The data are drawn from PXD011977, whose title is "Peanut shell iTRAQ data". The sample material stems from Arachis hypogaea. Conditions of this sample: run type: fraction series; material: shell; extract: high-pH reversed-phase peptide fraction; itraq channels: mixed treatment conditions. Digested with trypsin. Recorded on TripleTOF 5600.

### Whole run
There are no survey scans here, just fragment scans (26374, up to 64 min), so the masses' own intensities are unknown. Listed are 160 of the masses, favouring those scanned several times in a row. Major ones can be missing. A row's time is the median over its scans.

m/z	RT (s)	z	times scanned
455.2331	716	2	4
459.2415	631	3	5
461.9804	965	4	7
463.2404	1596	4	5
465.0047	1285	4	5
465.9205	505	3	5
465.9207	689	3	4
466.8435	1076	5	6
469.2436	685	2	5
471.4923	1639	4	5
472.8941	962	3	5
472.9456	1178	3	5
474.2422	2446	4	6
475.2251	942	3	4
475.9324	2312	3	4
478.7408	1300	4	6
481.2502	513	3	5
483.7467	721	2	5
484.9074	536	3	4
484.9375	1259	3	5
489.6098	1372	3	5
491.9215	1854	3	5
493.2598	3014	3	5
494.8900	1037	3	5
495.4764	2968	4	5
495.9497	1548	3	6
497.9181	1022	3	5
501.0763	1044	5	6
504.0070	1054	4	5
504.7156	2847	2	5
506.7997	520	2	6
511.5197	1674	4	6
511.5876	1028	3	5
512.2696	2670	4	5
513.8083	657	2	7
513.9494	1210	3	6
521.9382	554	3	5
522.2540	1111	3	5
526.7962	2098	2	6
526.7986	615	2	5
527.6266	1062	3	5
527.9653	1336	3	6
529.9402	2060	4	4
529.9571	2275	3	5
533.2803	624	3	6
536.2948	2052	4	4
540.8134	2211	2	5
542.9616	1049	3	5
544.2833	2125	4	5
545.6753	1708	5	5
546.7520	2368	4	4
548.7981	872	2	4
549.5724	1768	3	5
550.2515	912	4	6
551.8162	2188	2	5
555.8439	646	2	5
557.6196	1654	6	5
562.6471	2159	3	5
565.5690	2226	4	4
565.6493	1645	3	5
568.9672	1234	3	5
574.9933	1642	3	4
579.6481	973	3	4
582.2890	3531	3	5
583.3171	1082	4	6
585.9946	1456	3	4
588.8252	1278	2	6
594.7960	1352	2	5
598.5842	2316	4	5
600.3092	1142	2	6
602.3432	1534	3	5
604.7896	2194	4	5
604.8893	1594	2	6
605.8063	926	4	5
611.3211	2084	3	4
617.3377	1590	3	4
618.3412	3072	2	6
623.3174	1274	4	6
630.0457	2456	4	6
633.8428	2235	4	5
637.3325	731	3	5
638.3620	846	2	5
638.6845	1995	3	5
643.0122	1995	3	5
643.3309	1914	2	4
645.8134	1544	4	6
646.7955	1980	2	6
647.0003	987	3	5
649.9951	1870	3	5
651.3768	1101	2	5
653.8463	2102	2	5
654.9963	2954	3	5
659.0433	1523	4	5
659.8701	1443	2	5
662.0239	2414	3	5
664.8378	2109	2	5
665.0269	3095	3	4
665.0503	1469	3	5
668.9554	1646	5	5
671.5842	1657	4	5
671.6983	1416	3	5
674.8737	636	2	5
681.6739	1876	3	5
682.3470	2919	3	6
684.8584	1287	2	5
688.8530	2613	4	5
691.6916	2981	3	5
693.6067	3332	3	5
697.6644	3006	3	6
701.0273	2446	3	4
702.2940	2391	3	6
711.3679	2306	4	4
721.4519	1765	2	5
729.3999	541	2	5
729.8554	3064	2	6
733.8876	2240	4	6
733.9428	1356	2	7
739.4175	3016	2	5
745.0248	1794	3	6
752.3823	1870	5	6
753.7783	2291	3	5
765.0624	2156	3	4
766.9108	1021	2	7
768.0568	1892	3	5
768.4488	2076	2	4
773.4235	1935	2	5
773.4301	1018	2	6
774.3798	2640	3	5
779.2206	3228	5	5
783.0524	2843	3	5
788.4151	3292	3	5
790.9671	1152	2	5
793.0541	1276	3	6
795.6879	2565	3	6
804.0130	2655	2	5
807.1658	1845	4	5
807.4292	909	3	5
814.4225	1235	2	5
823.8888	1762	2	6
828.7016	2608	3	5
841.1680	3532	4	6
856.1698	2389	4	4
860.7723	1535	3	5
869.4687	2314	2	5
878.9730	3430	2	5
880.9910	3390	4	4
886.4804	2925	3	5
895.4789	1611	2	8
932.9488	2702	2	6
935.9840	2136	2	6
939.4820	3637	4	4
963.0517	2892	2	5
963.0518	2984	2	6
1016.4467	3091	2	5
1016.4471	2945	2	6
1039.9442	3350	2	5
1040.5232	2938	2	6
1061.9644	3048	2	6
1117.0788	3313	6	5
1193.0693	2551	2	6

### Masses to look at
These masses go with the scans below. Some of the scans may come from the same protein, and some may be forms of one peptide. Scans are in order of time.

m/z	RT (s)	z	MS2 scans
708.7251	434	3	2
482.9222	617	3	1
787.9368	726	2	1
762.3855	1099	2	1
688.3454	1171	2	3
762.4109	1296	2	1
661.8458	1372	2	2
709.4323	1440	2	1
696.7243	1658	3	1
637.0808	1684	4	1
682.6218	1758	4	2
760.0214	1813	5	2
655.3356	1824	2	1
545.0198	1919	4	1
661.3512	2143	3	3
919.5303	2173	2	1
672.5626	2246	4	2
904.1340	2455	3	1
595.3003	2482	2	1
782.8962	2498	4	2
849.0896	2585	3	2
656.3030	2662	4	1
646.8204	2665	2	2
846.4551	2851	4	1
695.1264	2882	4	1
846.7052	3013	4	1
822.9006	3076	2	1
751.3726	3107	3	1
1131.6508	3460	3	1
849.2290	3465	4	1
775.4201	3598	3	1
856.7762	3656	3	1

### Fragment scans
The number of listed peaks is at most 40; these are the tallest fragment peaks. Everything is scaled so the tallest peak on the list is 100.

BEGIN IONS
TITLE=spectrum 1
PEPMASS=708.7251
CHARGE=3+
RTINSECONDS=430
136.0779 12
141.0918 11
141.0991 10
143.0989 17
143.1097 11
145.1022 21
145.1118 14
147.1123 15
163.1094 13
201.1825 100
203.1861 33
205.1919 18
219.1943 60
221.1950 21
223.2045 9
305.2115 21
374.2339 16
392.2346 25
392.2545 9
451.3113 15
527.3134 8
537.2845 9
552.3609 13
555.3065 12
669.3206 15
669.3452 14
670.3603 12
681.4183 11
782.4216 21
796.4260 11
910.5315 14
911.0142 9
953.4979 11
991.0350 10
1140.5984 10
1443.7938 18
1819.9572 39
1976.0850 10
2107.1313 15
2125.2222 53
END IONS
Candidate sequences:
  [iTRAQ8plex]-SYNLNK[iTRAQ8plex]DETK[iTRAQ8plex]	99%
Labelled peaks:
- 392.2346: b1
- 305.2115: tag ion
- 782.4216: b4
- 1443.7938: b7
- 451.3113: y1
- 669.3452: b3
- 552.3609: y2
- 136.0779: imm(Y)
- 555.3065: b2
- 796.4260: y4
- 681.4183: y3
- 537.2845: b2-H2O
- 527.3134: a2

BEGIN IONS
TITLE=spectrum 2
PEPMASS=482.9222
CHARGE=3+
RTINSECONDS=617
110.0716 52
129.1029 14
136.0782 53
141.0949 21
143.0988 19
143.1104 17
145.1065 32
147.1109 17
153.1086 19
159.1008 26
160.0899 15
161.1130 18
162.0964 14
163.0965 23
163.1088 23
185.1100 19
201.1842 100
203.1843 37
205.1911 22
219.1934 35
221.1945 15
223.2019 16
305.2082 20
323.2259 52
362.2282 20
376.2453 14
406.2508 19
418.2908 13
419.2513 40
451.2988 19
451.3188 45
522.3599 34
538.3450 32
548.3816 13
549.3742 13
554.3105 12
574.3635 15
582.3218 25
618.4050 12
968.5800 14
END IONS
Candidate sequences: no reliable match

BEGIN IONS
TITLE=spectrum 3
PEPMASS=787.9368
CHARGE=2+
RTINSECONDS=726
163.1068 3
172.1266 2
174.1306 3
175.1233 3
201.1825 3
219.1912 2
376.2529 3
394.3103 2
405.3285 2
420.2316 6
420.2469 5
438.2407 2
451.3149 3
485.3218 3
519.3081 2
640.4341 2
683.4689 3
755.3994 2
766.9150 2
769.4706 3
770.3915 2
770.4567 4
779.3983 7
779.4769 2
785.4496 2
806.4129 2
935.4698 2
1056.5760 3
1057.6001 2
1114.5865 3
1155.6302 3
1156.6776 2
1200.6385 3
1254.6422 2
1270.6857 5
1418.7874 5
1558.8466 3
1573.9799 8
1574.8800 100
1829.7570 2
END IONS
Candidate sequences:
  [iTRAQ8plex]-DVSAEEIVRPR	90%
Labelled peaks:
- 1574.8800: parent
- 420.2469: b1
- 1155.6302: y10
- 769.4706: y6
- 1056.5760: y9
- 806.4129: b5
- 935.4698: b6
- 519.3081: b2
- 640.4341: y5

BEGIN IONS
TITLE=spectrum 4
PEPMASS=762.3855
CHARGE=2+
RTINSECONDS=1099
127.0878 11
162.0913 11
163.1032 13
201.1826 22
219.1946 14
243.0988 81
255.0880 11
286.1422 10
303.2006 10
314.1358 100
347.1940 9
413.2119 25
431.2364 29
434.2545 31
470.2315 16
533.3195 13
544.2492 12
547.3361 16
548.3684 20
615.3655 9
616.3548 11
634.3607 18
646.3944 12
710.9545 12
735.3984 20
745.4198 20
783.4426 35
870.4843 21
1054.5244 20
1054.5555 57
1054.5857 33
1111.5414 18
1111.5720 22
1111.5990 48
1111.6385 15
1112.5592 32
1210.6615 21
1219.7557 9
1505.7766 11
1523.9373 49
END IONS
Candidate sequences:
  [Acetyl]-AEAVGPSSPAAIAANR	99%
Labelled peaks:
- 314.1358: b3
- 243.0988: b2
- 1054.5555: y11
- 783.4426: y8
- 431.2364: y4
- 1111.5720: y12
- 870.4843: y9
- 1210.6615: y13
- 470.2315: b5
- 286.1422: a3
- 615.3655: y6

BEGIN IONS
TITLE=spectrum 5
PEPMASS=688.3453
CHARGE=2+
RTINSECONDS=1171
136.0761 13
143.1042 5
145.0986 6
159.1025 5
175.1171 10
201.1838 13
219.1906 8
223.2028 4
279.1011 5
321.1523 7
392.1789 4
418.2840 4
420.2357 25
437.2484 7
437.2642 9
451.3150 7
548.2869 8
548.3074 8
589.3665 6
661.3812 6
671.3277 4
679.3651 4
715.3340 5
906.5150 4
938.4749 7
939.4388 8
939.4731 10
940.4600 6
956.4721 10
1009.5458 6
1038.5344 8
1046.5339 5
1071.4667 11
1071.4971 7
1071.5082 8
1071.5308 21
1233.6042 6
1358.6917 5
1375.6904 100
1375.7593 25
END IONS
Candidate sequences:
  [iTRAQ8plex]-DQIYDVYR	99%
Labelled peaks:
- 420.2357: b1
- 136.0761: imm(Y)
- 939.4731: b5
- 175.1171: y1
- 956.4721: y7
- 1038.5344: b6
- 548.3074: b2
- 939.4388: y7-NH3
- 437.2484: y3
- 321.1523: y2-NH3
- 938.4749: y7-H2O
- 661.3812: b3
- 715.3340: y5
- 392.1789: IYD internal
- 679.3651: parent-H2O^2+

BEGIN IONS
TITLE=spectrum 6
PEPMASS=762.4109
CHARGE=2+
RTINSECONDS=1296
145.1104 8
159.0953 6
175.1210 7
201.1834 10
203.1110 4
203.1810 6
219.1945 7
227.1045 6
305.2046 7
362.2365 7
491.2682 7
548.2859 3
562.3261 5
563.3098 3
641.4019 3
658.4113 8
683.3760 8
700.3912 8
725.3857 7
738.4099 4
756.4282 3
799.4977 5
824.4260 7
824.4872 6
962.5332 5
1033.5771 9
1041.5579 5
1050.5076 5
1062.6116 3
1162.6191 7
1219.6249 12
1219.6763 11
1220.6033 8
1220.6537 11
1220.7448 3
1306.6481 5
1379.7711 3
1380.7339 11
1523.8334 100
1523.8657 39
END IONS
Candidate sequences:
  [iTRAQ8plex]-GEAYVPESIVR	99%
Labelled peaks:
- 1033.5771: y9
- 683.3760: y6-NH3
- 700.3912: y6
- 362.2365: b1
- 725.3857: b4
- 1162.6191: y10
- 175.1210: y1
- 491.2682: b2
- 962.5332: y8
- 562.3261: b3

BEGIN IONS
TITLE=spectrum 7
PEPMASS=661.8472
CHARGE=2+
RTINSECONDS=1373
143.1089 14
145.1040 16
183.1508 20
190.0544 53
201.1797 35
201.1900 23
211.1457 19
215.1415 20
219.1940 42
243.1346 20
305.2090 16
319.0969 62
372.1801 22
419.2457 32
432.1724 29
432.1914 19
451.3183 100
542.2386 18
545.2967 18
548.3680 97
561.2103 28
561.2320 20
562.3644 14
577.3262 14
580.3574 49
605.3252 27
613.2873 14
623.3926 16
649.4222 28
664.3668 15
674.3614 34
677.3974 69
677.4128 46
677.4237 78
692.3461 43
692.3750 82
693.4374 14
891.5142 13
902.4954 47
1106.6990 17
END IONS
Candidate sequences:
  [Acetyl]-M[Oxidation]ELELTPK[iTRAQ8plex]	99%
Labelled peaks:
- 451.3183: y1
- 548.3680: y2
- 319.0969: b2
- 190.0544: b1
- 432.1724: b3
- 649.4222: y3
- 372.1801: ELE internal
- 561.2320: b4

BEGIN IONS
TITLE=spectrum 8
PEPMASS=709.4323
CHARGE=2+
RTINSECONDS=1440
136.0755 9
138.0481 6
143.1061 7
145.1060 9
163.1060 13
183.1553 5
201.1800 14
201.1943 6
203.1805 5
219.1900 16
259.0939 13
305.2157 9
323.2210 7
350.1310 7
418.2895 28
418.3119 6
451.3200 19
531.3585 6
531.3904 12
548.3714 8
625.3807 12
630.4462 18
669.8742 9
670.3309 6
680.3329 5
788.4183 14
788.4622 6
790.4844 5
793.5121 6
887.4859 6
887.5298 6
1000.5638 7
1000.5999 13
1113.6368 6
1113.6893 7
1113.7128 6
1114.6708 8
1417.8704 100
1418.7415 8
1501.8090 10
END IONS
Candidate sequences:
  [iTRAQ8plex]-LLVYSSK[iTRAQ8plex]	95%
Labelled peaks:
- 418.2895: b1
- 451.3200: y1
- 630.4462: b3
- 1000.5999: y6
- 531.3904: b2
- 625.3807: y3
- 136.0755: imm(Y)
- 887.5298: y5
- 793.5121: b4

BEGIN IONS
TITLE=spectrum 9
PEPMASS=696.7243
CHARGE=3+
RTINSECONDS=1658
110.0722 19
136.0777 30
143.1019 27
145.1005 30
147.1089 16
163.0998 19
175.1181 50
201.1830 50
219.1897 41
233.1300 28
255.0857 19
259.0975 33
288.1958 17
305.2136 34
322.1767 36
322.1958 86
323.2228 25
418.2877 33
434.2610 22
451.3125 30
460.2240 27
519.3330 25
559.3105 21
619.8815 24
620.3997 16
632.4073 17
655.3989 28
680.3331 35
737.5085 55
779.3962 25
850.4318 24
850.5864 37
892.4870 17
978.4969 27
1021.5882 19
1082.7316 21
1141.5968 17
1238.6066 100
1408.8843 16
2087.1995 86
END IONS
Candidate sequences:
  [iTRAQ8plex]-K[iTRAQ8plex]LPYQAVSVGDFR	99%
Labelled peaks:
- 1238.6066: y11
- 737.5085: b1
- 175.1181: y1
- 850.5864: b2
- 680.3331: y6
- 136.0777: imm(Y)
- 655.3989: b6^2+
- 978.4969: y9
- 779.3962: y7
- 619.8815: b5^2+
- 850.4318: y8
- 1408.8843: b7

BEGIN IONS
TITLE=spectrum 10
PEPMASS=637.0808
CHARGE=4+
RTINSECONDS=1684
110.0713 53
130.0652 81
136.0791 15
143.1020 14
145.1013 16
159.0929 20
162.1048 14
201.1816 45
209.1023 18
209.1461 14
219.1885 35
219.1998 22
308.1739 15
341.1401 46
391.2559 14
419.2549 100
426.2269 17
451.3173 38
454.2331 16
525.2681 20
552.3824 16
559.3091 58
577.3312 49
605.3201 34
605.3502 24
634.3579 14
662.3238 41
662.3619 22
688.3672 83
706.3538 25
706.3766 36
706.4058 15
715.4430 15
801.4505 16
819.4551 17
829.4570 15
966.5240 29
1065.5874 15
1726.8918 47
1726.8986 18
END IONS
Candidate sequences:
  [iTRAQ8plex]-NWTIPQDLAHVHNYTK[iTRAQ8plex]	99%
Labelled peaks:
- 419.2549: b1
- 688.3672: b3-H2O
- 110.0713: imm(H)
- 577.3312: a2
- 341.1401: PQD internal
- 662.3238: PQDLAH internal
- 451.3173: y1
- 706.3766: b3
- 605.3201: b2
- 966.5240: y5
- 159.0929: imm(W)
- 1726.8986: y12
- 209.1023: AH internal
- 819.4551: b4
- 801.4505: b4-H2O
- 715.4430: y3
- 829.4570: y4
- 1065.5874: y6
- 391.2559: a1

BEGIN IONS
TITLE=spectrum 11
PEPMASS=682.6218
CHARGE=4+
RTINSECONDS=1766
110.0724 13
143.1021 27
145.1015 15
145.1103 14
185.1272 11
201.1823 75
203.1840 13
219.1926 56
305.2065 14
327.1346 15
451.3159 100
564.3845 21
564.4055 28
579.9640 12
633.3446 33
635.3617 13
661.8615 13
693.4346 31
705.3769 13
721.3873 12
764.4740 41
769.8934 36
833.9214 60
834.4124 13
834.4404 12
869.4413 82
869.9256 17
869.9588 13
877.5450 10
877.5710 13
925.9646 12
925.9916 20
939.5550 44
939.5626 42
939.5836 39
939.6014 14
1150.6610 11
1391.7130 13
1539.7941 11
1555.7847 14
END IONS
Candidate sequences:
  [iTRAQ8plex]-SK[iTRAQ8plex]DPNDGSEQALLAELK[iTRAQ8plex]	99%
Labelled peaks:
- 451.3159: y1
- 869.4413: b11^2+
- 833.9214: b10^2+
- 939.5626: b3
- 764.4740: y4
- 769.8934: b9^2+
- 633.3446: b6^2+
- 693.4346: y3
- 564.4055: y2
- 925.9916: b12^2+
- 877.5710: y5
- 1391.7130: b8-H2O
- 705.3769: b8^2+
- 661.8615: b7^2+
- 185.1272: AL internal
- 1150.6610: b5

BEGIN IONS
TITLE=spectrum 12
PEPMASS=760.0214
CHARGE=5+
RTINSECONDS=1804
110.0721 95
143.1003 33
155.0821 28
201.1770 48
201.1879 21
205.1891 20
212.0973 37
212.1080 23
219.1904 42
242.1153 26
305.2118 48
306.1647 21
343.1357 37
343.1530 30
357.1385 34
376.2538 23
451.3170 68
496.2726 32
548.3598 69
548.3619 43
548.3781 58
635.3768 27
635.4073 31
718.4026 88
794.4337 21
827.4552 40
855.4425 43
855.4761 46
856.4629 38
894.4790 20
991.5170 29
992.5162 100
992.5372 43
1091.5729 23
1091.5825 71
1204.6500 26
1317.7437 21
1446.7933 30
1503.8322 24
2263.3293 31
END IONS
Candidate sequences:
  [iTRAQ8plex]-ALNDHHVLLEGTLLK[iTRAQ8plex]PNMVTPGSDSPK[iTRAQ8plex]	99%
Labelled peaks:
- 992.5162: b6
- 110.0721: imm(H)
- 718.4026: b4
- 1091.5825: b7
- 451.3170: y1
- 548.3781: y2
- 305.2118: tag ion
- 855.4761: b5
- 357.1385: PGSD internal
- 496.2726: y7^2+
- 2263.3293: b15
- 635.4073: y3
- 1446.7933: b10
- 991.5170: y7
- 155.0821: PG internal
- 1204.6500: b8
- 1503.8322: b11
- 376.2538: b1
- 1317.7437: b9
- 794.4337: b12-NH3^2+
- 894.4790: y6

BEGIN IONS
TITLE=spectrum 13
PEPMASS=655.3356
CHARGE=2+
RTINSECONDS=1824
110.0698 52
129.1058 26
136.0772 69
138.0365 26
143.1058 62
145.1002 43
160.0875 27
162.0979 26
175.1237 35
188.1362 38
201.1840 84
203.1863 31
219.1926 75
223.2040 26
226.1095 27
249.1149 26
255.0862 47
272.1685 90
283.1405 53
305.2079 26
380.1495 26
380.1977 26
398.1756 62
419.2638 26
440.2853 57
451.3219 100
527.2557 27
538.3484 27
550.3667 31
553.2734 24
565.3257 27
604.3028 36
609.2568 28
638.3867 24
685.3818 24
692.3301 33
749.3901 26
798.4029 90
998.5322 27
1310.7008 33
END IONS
Candidate sequences: unassigned

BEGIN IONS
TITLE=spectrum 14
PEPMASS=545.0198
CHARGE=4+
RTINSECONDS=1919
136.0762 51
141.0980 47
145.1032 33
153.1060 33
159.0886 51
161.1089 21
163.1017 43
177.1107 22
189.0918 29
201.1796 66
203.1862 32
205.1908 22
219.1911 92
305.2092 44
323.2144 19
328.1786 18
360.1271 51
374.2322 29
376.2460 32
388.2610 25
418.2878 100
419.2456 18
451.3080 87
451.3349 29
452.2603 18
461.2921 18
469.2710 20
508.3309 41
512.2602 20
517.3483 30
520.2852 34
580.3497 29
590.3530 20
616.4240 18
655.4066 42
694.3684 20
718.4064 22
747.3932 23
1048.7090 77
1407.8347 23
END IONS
Candidate sequences: unassigned

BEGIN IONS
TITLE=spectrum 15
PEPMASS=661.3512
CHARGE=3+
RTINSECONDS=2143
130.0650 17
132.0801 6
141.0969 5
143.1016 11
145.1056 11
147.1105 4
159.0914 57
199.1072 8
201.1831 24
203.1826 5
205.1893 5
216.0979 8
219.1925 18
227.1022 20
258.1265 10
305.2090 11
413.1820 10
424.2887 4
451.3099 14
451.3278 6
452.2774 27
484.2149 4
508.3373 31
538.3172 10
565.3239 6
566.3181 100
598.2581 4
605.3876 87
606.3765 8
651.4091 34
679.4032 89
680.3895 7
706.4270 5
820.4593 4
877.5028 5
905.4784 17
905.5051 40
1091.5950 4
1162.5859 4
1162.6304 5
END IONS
Candidate sequences:
  [iTRAQ8plex]-FNIPEWANTPGK[iTRAQ8plex]	99%
Labelled peaks:
- 566.3181: b2
- 679.4032: b3
- 605.3876: y3
- 159.0914: imm(W)
- 905.5051: b5
- 651.4091: a3
- 508.3373: y2
- 452.2774: b1
- 227.1022: PE internal
- 451.3099: y1
- 305.2090: tag ion
- 413.1820: PEW internal
- 538.3172: a2
- 199.1072: TP internal
- 216.0979: NT internal
- 1162.6304: b7
- 706.4270: y4
- 877.5028: a5
- 484.2149: PEWA internal
- 424.2887: a1
- 1091.5950: b6
- 598.2581: PEWAN internal

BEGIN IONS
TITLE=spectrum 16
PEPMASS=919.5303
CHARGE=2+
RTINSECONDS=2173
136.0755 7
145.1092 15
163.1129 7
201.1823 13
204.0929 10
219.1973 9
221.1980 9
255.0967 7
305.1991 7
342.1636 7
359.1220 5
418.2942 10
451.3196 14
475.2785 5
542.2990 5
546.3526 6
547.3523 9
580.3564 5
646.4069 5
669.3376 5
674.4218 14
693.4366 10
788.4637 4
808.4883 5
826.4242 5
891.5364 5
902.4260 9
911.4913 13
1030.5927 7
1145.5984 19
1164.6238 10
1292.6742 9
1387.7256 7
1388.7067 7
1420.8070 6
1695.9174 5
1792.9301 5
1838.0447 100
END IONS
Candidate sequences:
  [iTRAQ8plex]-LQQIQDDLEK[iTRAQ8plex]	99%
Labelled peaks:
- 1838.0447: parent
- 1145.5984: b7
- 451.3196: y1
- 674.4218: b3
- 693.4366: y3
- 418.2942: b1
- 1164.6238: y7
- 1292.6742: y8
- 1387.7256: b9
- 1030.5927: b6
- 546.3526: b2
- 580.3564: y2
- 646.4069: a3

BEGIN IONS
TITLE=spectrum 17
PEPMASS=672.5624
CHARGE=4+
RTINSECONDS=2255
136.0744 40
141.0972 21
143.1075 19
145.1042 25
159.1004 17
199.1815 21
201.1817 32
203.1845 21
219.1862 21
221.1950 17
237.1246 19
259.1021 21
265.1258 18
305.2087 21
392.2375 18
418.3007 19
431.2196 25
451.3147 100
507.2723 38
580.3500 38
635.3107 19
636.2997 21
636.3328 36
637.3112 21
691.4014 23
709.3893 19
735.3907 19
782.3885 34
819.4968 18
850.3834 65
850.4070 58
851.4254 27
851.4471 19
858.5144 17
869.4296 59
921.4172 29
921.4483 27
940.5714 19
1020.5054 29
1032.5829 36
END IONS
Candidate sequences:
  [iTRAQ8plex]-SDEVDAVYTYASNVC[Carbamidomethyl]EEK[iTRAQ8plex]	99%
Labelled peaks:
- 451.3147: y1
- 869.4296: y4
- 850.4070: b5
- 136.0744: imm(Y)
- 507.2723: b2
- 580.3500: y2
- 1020.5054: b7
- 921.4483: b6
- 851.4254: y4-H2O
- 691.4014: y3-H2O
- 636.2997: b3
- 305.2087: tag ion
- 709.3893: y3
- 735.3907: b4
- 392.2375: b1

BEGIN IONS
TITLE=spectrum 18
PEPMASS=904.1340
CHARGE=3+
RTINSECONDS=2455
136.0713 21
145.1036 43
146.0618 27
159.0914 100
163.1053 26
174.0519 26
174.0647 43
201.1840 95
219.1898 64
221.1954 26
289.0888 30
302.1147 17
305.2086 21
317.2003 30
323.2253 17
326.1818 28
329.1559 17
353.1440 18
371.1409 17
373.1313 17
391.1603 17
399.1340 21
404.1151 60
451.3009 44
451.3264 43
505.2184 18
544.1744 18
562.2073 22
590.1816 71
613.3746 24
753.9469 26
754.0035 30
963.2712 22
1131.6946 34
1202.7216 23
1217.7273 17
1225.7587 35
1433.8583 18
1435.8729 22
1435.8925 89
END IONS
Candidate sequences:
  [Acetyl]-MDDWEDEQIAPIDLNK[iTRAQ8plex]K[iTRAQ8plex]	90%
Labelled peaks:
- 159.0914: imm(W)
- 1435.8925: y7
- 590.1816: b4
- 404.1151: b3
- 451.3264: y1
- 1225.7587: y5
- 289.0888: b2
- 146.0618: a1

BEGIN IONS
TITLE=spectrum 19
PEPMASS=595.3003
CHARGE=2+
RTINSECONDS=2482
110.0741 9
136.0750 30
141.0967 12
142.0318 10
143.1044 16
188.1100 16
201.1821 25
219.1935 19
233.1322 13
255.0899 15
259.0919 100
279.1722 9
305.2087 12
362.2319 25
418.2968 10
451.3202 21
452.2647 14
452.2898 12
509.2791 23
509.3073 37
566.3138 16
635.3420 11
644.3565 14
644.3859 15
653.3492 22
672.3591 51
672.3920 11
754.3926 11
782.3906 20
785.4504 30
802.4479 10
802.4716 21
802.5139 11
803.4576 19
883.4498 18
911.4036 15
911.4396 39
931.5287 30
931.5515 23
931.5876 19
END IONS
Candidate sequences:
  [iTRAQ8plex]-FNSEELF	95%
Labelled peaks:
- 911.4396: b5
- 653.3492: b3
- 782.3906: b4
- 566.3138: b2
- 305.2087: tag ion
- 452.2898: b1
- 635.3420: b3-H2O
- 279.1722: y2

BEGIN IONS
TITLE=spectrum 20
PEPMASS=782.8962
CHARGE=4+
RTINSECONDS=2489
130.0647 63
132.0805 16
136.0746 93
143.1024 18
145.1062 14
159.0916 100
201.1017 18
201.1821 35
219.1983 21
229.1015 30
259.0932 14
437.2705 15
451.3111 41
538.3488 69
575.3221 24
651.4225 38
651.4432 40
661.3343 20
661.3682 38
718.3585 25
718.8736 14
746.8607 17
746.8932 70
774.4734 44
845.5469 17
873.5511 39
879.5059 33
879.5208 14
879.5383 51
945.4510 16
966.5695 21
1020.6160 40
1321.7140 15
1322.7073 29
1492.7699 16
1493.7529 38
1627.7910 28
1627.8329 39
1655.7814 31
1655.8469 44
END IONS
Candidate sequences:
  [iTRAQ8plex]-RAEIVFEGDGGGYYAWSSPMLSK[iTRAQ8plex]	99%
Labelled peaks:
- 159.0916: imm(W)
- 136.0746: imm(Y)
- 746.8932: b12^2+
- 538.3488: y2
- 774.4734: b4
- 1655.8469: b13
- 451.3111: y1
- 651.4432: y3
- 1020.6160: b6
- 873.5511: b5
- 1627.8329: a13
- 661.3682: b9^2+
- 229.1015: PM internal
- 575.3221: b7^2+
- 966.5695: y6
- 845.5469: a5
- 1492.7699: b12
- 1321.7140: b9
- 437.2705: b5^2+
- 879.5208: y5

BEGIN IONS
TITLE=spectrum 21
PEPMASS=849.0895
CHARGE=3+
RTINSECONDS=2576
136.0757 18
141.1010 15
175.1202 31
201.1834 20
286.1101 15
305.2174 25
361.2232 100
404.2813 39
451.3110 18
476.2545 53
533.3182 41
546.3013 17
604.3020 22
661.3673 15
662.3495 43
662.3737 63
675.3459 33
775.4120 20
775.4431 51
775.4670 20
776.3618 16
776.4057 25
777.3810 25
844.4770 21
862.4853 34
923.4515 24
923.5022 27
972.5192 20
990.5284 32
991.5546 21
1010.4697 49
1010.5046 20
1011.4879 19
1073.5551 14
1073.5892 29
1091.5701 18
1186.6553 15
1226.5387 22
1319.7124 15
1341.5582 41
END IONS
Candidate sequences: no confident match

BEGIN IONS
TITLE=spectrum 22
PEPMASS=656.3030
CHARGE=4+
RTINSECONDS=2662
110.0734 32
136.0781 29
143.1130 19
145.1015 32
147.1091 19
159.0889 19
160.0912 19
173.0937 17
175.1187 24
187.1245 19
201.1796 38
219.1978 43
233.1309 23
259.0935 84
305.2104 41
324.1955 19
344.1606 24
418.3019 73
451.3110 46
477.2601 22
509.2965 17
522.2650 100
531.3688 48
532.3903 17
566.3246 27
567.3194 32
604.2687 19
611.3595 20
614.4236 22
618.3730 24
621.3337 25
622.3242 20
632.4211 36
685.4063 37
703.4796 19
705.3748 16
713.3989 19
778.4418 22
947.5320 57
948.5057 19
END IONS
Candidate sequences: unassigned

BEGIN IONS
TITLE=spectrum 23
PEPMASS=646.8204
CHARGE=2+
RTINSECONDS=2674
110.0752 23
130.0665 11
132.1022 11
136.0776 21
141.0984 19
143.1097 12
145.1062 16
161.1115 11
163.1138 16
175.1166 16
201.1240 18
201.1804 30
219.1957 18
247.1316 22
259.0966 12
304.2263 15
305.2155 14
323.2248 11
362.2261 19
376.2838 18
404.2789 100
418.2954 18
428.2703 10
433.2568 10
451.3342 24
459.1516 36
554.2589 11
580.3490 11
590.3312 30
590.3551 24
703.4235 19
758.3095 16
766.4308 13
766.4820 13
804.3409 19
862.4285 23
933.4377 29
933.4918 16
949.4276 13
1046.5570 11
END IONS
Candidate sequences:
  [iTRAQ8plex]-VPDMDALDI	98%
Labelled peaks:
- 404.2789: b1
- 862.4285: b5
- 247.1316: y2
- 376.2838: a1
- 305.2155: tag ion
- 1046.5570: b7
- 132.1022: y1

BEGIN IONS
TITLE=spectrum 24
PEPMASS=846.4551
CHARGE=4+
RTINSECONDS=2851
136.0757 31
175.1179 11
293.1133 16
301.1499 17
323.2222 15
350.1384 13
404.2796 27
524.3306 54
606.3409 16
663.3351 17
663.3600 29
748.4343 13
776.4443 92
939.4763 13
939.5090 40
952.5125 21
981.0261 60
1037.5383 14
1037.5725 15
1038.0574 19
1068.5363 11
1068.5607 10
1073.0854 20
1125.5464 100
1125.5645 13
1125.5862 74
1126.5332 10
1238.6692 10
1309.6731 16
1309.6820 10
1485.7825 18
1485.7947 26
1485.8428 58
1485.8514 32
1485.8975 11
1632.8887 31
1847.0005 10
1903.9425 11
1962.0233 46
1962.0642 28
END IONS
Candidate sequences:
  [iTRAQ8plex]-MDRISNEATVEVFPIGPATIFGRAIAFR	25%
  anything else	75%
Labelled peaks:
- 1962.0642: y18
- 1073.0854: y20-NH3^2+
- 175.1179: y1
- 1238.6692: y23^2+

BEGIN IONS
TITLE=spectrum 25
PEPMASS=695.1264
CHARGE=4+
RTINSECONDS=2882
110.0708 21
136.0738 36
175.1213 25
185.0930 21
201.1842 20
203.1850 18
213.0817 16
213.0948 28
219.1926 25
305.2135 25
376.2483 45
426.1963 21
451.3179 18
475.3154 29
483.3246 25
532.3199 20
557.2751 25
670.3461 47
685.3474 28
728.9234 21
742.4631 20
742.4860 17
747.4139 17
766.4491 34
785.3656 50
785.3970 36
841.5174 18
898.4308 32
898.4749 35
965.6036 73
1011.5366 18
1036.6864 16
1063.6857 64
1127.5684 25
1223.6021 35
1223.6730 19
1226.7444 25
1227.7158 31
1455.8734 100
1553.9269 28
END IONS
Candidate sequences:
  [iTRAQ8plex]-K[iTRAQ8plex]LDVYIDVPDIIDINHMR	90%
Labelled peaks:
- 1455.8734: b7
- 785.3656: y6
- 670.3461: y5
- 136.0738: imm(Y)
- 1223.6021: y10
- 1227.7158: b16-H2O^2+
- 175.1213: y1
- 483.3246: b3^2+
- 305.2135: tag ion
- 426.1963: y3-NH3
- 110.0708: imm(H)
- 1011.5366: y8

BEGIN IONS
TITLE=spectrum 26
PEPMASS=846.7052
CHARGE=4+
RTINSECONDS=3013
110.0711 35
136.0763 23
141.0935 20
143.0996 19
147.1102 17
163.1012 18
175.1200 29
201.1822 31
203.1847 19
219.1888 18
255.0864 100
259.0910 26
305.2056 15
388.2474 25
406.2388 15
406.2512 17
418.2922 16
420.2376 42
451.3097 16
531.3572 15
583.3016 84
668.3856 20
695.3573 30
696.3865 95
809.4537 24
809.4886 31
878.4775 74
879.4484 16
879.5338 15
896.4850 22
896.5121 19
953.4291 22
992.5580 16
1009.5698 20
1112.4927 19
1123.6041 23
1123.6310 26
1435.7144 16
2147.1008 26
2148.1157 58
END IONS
Candidate sequences:
  [iTRAQ8plex]-DYILSLNIPLHEATNK[iTRAQ8plex]EEMELFR	90%
Labelled peaks:
- 696.3865: b3
- 583.3016: b2
- 878.4775: b5-H2O
- 2148.1157: y15
- 420.2376: b1
- 110.0711: imm(H)
- 695.3573: y5
- 175.1200: y1
- 259.0910: EE internal
- 1123.6310: b7
- 136.0763: imm(Y)
- 953.4291: y7
- 668.3856: a3
- 1009.5698: b6
- 896.5121: b5

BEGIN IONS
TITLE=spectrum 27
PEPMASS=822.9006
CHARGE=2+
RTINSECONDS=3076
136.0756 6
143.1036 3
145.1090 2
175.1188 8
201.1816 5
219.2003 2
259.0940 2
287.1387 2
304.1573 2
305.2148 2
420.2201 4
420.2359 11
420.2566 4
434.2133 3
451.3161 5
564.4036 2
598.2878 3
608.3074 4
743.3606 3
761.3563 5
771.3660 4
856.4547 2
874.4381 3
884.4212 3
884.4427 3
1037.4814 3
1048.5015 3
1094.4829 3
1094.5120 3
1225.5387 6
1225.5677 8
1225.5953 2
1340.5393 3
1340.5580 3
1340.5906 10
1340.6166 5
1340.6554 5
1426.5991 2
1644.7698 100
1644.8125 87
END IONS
Candidate sequences:
  [iTRAQ8plex]-DMGYLYFFER	99%
Labelled peaks:
- 420.2359: b1
- 1225.5677: y9
- 175.1188: y1
- 136.0756: imm(Y)
- 761.3563: y5
- 771.3660: b4
- 608.3074: b3
- 1094.5120: y8
- 743.3606: y5-H2O
- 884.4427: b5
- 598.2878: y4
- 874.4381: y6
- 1037.4814: y7
- 304.1573: y2
- 287.1387: y2-NH3

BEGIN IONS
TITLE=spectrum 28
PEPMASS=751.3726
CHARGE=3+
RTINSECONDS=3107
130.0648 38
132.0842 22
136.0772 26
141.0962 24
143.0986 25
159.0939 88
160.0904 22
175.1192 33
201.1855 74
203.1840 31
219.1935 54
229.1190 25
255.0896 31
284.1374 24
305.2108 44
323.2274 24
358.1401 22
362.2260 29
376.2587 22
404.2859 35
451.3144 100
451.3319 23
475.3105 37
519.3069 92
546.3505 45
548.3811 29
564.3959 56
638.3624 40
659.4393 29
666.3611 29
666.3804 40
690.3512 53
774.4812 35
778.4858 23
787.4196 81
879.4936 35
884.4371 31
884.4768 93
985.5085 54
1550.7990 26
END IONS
Candidate sequences:
  [iTRAQ8plex]-VDFVGGWSDTPPWSIER	99%
Labelled peaks:
- 884.4768: y7
- 519.3069: b2
- 159.0939: imm(W)
- 787.4196: y6
- 985.5085: y8
- 690.3512: y5
- 666.3804: b3
- 404.2859: b1
- 879.4936: b6
- 175.1192: y1

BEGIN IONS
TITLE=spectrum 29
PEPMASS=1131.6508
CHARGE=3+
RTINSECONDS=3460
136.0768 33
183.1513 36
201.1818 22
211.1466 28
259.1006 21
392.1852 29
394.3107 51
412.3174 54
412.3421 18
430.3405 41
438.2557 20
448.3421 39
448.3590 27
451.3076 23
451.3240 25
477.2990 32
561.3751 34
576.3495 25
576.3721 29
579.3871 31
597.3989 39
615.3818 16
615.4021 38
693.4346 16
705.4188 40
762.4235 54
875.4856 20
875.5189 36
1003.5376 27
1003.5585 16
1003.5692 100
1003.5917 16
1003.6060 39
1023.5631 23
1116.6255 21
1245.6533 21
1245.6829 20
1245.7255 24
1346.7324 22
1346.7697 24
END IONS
Candidate sequences:
  [iTRAQ8plex]-TAVEGLQIEYIDISPLPLLNTDLEK[iTRAQ8plex]	90%
Labelled peaks:
- 1003.5692: b7
- 762.4235: b5
- 705.4188: b4
- 875.5189: b6
- 136.0768: imm(Y)
- 477.2990: b2
- 392.1852: YID internal
- 576.3721: b3
- 451.3240: y1
- 1346.7697: y9
- 1023.5631: y6
- 1245.6829: b9
- 693.4346: y3

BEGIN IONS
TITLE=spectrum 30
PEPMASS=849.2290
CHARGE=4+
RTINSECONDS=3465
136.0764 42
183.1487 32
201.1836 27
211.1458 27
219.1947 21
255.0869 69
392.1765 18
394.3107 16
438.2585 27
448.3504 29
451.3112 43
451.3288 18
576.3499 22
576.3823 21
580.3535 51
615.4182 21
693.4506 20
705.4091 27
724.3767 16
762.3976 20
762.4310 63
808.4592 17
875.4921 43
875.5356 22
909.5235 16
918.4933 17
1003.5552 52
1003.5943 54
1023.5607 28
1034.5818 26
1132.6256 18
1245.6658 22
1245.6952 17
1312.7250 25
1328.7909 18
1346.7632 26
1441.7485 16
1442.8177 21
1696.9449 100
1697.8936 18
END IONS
Candidate sequences:
  [iTRAQ8plex]-TAVEGLQIEYIDISPLPLLNTDLEK[iTRAQ8plex] via the M+1 peak	90%
Labelled peaks:
- 1696.9449: parent^2+
- 762.4310: b5
- 1003.5552: b7
- 580.3535: y2
- 451.3112: y1
- 136.0764: imm(Y)
- 1023.5607: y6
- 705.4091: b4
- 1346.7632: y9
- 1442.8177: y10-NH3
- 693.4506: y3
- 1328.7909: y9-H2O
- 808.4592: y4
- 1245.6952: b9
- 909.5235: y5

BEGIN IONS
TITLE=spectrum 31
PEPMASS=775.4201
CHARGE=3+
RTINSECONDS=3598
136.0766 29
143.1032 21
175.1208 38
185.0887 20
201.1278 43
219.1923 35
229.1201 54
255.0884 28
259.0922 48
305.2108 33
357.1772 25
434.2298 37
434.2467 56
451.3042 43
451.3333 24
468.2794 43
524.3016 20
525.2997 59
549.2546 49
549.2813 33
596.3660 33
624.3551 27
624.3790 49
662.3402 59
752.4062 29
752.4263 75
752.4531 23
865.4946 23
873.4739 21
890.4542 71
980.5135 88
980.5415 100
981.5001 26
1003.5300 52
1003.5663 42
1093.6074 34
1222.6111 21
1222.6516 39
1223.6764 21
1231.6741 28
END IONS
Candidate sequences:
  [iTRAQ8plex]-YGVQIDIEVLDLLDTASR	99%
Labelled peaks:
- 980.5415: b6
- 752.4263: b4
- 890.4542: y8
- 525.2997: b2
- 662.3402: y6
- 1003.5300: y9
- 549.2546: y5
- 468.2794: b1
- 1222.6516: b8
- 175.1208: y1
- 434.2298: y4
- 1093.6074: b7
- 596.3660: a3
- 305.2108: tag ion
- 136.0766: imm(Y)
- 1231.6741: y11
- 624.3551: b3
- 865.4946: b5

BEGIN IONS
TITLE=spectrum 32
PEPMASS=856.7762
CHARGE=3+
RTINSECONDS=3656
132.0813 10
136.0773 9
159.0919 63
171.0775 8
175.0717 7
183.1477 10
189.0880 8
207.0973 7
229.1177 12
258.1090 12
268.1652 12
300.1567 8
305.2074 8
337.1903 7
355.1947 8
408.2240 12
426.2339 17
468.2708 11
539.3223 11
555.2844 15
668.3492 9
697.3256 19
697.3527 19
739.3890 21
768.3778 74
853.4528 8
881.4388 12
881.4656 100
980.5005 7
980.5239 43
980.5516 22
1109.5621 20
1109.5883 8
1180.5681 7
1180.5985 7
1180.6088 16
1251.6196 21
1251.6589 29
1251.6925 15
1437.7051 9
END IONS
Candidate sequences:
  [iTRAQ8plex]-YNDALVEAAWPLGSAIEAVSST	90%
Labelled peaks:
- 881.4656: b5
- 768.3778: b4
- 159.0919: imm(W)
- 980.5239: b6
- 1251.6589: b9
- 697.3527: b3
- 426.2339: PLGSA internal
- 1180.6088: b8
- 229.1177: VE internal
- 268.1652: PLG internal
- 468.2708: b1
- 1437.7051: b10
- 136.0773: imm(Y)
- 355.1947: PLGS internal
- 300.1567: DAL internal
- 189.0880: y2-H2O
- 1109.5883: b7
- 175.0717: SS internal
- 207.0973: y2

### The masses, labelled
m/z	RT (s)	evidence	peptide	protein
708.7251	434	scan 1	[iTRAQ8plex]-SYNLNK[iTRAQ8plex]DETK[iTRAQ8plex]	Cupin type-1 domain-containing protein (A0A445DN63)
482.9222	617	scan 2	unlabelled	-
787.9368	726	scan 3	[iTRAQ8plex]-DVSAEEIVRPR	Ubiquitin carboxyl-terminal hydrolase (A0A445BYR5)
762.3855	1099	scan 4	[Acetyl]-AEAVGPSSPAAIAANR	RNA helicase (A0A445DMJ3)
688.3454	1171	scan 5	[iTRAQ8plex]-DQIYDVYR	RNA helicase (A0A445DMJ3)
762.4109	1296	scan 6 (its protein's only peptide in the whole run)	[iTRAQ8plex]-GEAYVPESIVR	Gfo/Idh/MocA-like oxidoreductase N-terminal domain-containing protein (A0A445ASA4) (rests on one peptide)
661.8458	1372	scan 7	[Acetyl]-M[Oxidation]ELELTPK[iTRAQ8plex]	Cupin type-1 domain-containing protein (A0A445DN63)
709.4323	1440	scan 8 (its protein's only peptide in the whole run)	[iTRAQ8plex]-LLVYSSK[iTRAQ8plex]	Glutathione reductase (A0A444YGG9) (rests on one peptide)
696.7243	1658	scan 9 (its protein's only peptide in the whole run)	[iTRAQ8plex]-K[iTRAQ8plex]LPYQAVSVGDFR	Serpin domain-containing protein (A0A445EW59) (rests on one peptide)
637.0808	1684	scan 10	[iTRAQ8plex]-NWTIPQDLAHVHNYTK[iTRAQ8plex]	Glutathione S-transferase (A0A444XU46)
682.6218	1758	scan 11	[iTRAQ8plex]-SK[iTRAQ8plex]DPNDGSEQALLAELK[iTRAQ8plex]	Glutathione S-transferase (A0A444XU46)
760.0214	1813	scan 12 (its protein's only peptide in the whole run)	[iTRAQ8plex]-ALNDHHVLLEGTLLK[iTRAQ8plex]PNMVTPGSDSPK[iTRAQ8plex]	Fructose-bisphosphate aldolase (A0A444YP93) (rests on one peptide)
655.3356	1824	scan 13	unlabelled	-
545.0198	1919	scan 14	unlabelled	-
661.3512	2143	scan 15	[iTRAQ8plex]-FNIPEWANTPGK[iTRAQ8plex]	Uncharacterized protein (A0A444YYC7)
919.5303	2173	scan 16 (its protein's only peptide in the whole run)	[iTRAQ8plex]-LQQIQDDLEK[iTRAQ8plex]	Uncharacterized protein (A0A445EJD7) (rests on one peptide)
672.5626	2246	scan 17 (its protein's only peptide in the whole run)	[iTRAQ8plex]-SDEVDAVYTYASNVC[Carbamidomethyl]EEK[iTRAQ8plex]	MD-2-related lipid-recognition domain-containing protein (A0A445C4H6) (rests on one peptide)
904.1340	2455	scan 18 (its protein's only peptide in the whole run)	[Acetyl]-MDDWEDEQIAPIDLNK[iTRAQ8plex]K[iTRAQ8plex]	Eukaryotic translation initiation factor 3 subunit J (A0A444YYT7) (rests on one peptide)
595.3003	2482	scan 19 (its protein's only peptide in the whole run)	[iTRAQ8plex]-FNSEELF	J domain-containing protein (A0A444XX78) (rests on one peptide)
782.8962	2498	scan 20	[iTRAQ8plex]-RAEIVFEGDGGGYYAWSSPMLSK[iTRAQ8plex]	a variant or close relative of Cupin type-1 domain-containing protein (A0A445DN63)
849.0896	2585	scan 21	unlabelled	-
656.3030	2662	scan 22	unlabelled	-
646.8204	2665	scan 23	[iTRAQ8plex]-VPDMDALDI	Chaperonin CPN60-like 2 (A0A444XD96)
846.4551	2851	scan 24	[iTRAQ8plex]-MDRISNEATVEVFPIGPATIFGRAIAFR (only a guess)	-
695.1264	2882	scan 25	[iTRAQ8plex]-K[iTRAQ8plex]LDVYIDVPDIIDINHMR	Ubiquitin carboxyl-terminal hydrolase (A0A445BYR5)
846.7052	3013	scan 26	[iTRAQ8plex]-DYILSLNIPLHEATNK[iTRAQ8plex]EEMELFR	Ubiquitin carboxyl-terminal hydrolase (A0A445BYR5)
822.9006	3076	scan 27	[iTRAQ8plex]-DMGYLYFFER	Ubiquitin carboxyl-terminal hydrolase (A0A445BYR5)
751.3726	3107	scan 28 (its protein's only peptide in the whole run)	[iTRAQ8plex]-VDFVGGWSDTPPWSIER	Bifunctional fucokinase/fucose pyrophosphorylase (A0A444YLC5) (rests on one peptide)
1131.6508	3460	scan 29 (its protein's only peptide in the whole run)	[iTRAQ8plex]-TAVEGLQIEYIDISPLPLLNTDLEK[iTRAQ8plex]	NAD(P)H dehydrogenase (quinone) (A0A445CZQ9) (rests on one peptide)
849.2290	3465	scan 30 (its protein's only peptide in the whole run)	[iTRAQ8plex]-TAVEGLQIEYIDISPLPLLNTDLEK[iTRAQ8plex] via the M+1 peak	NAD(P)H dehydrogenase (quinone) (A0A445CZQ9) (rests on one peptide)
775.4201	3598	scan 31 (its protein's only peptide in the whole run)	[iTRAQ8plex]-YGVQIDIEVLDLLDTASR	UspA domain-containing protein (A0A445AJS0) (rests on one peptide)
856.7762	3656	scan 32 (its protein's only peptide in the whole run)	[iTRAQ8plex]-YNDALVEAAWPLGSAIEAVSST	Apyrase (A0A445CT59) (rests on one peptide)

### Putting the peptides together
- Scans 1, 7 and 20: 3 peptides of Cupin type-1 domain-containing protein (Ahy_A03g010686, A0A445DN63) or of its close relatives.
- Scans 3, 25, 26 and 27: 4 peptides of Ubiquitin carboxyl-terminal hydrolase (Ahy_A08g040170, A0A445BYR5). These scans cover residues 477-499, 511-521, 581-598 and 798-807 of its 810 residues.
- Scans 4 and 5: 2 peptides of RNA helicase (Ahy_A03g010384, A0A445DMJ3). These scans cover residues 2-17 and 200-207 of its 412 residues.
- Scans 10 and 11: 2 peptides of Glutathione S-transferase (Ahy_B09g099553, A0A444XU46). These scans cover residues 112-128 and 169-184 of its 212 residues.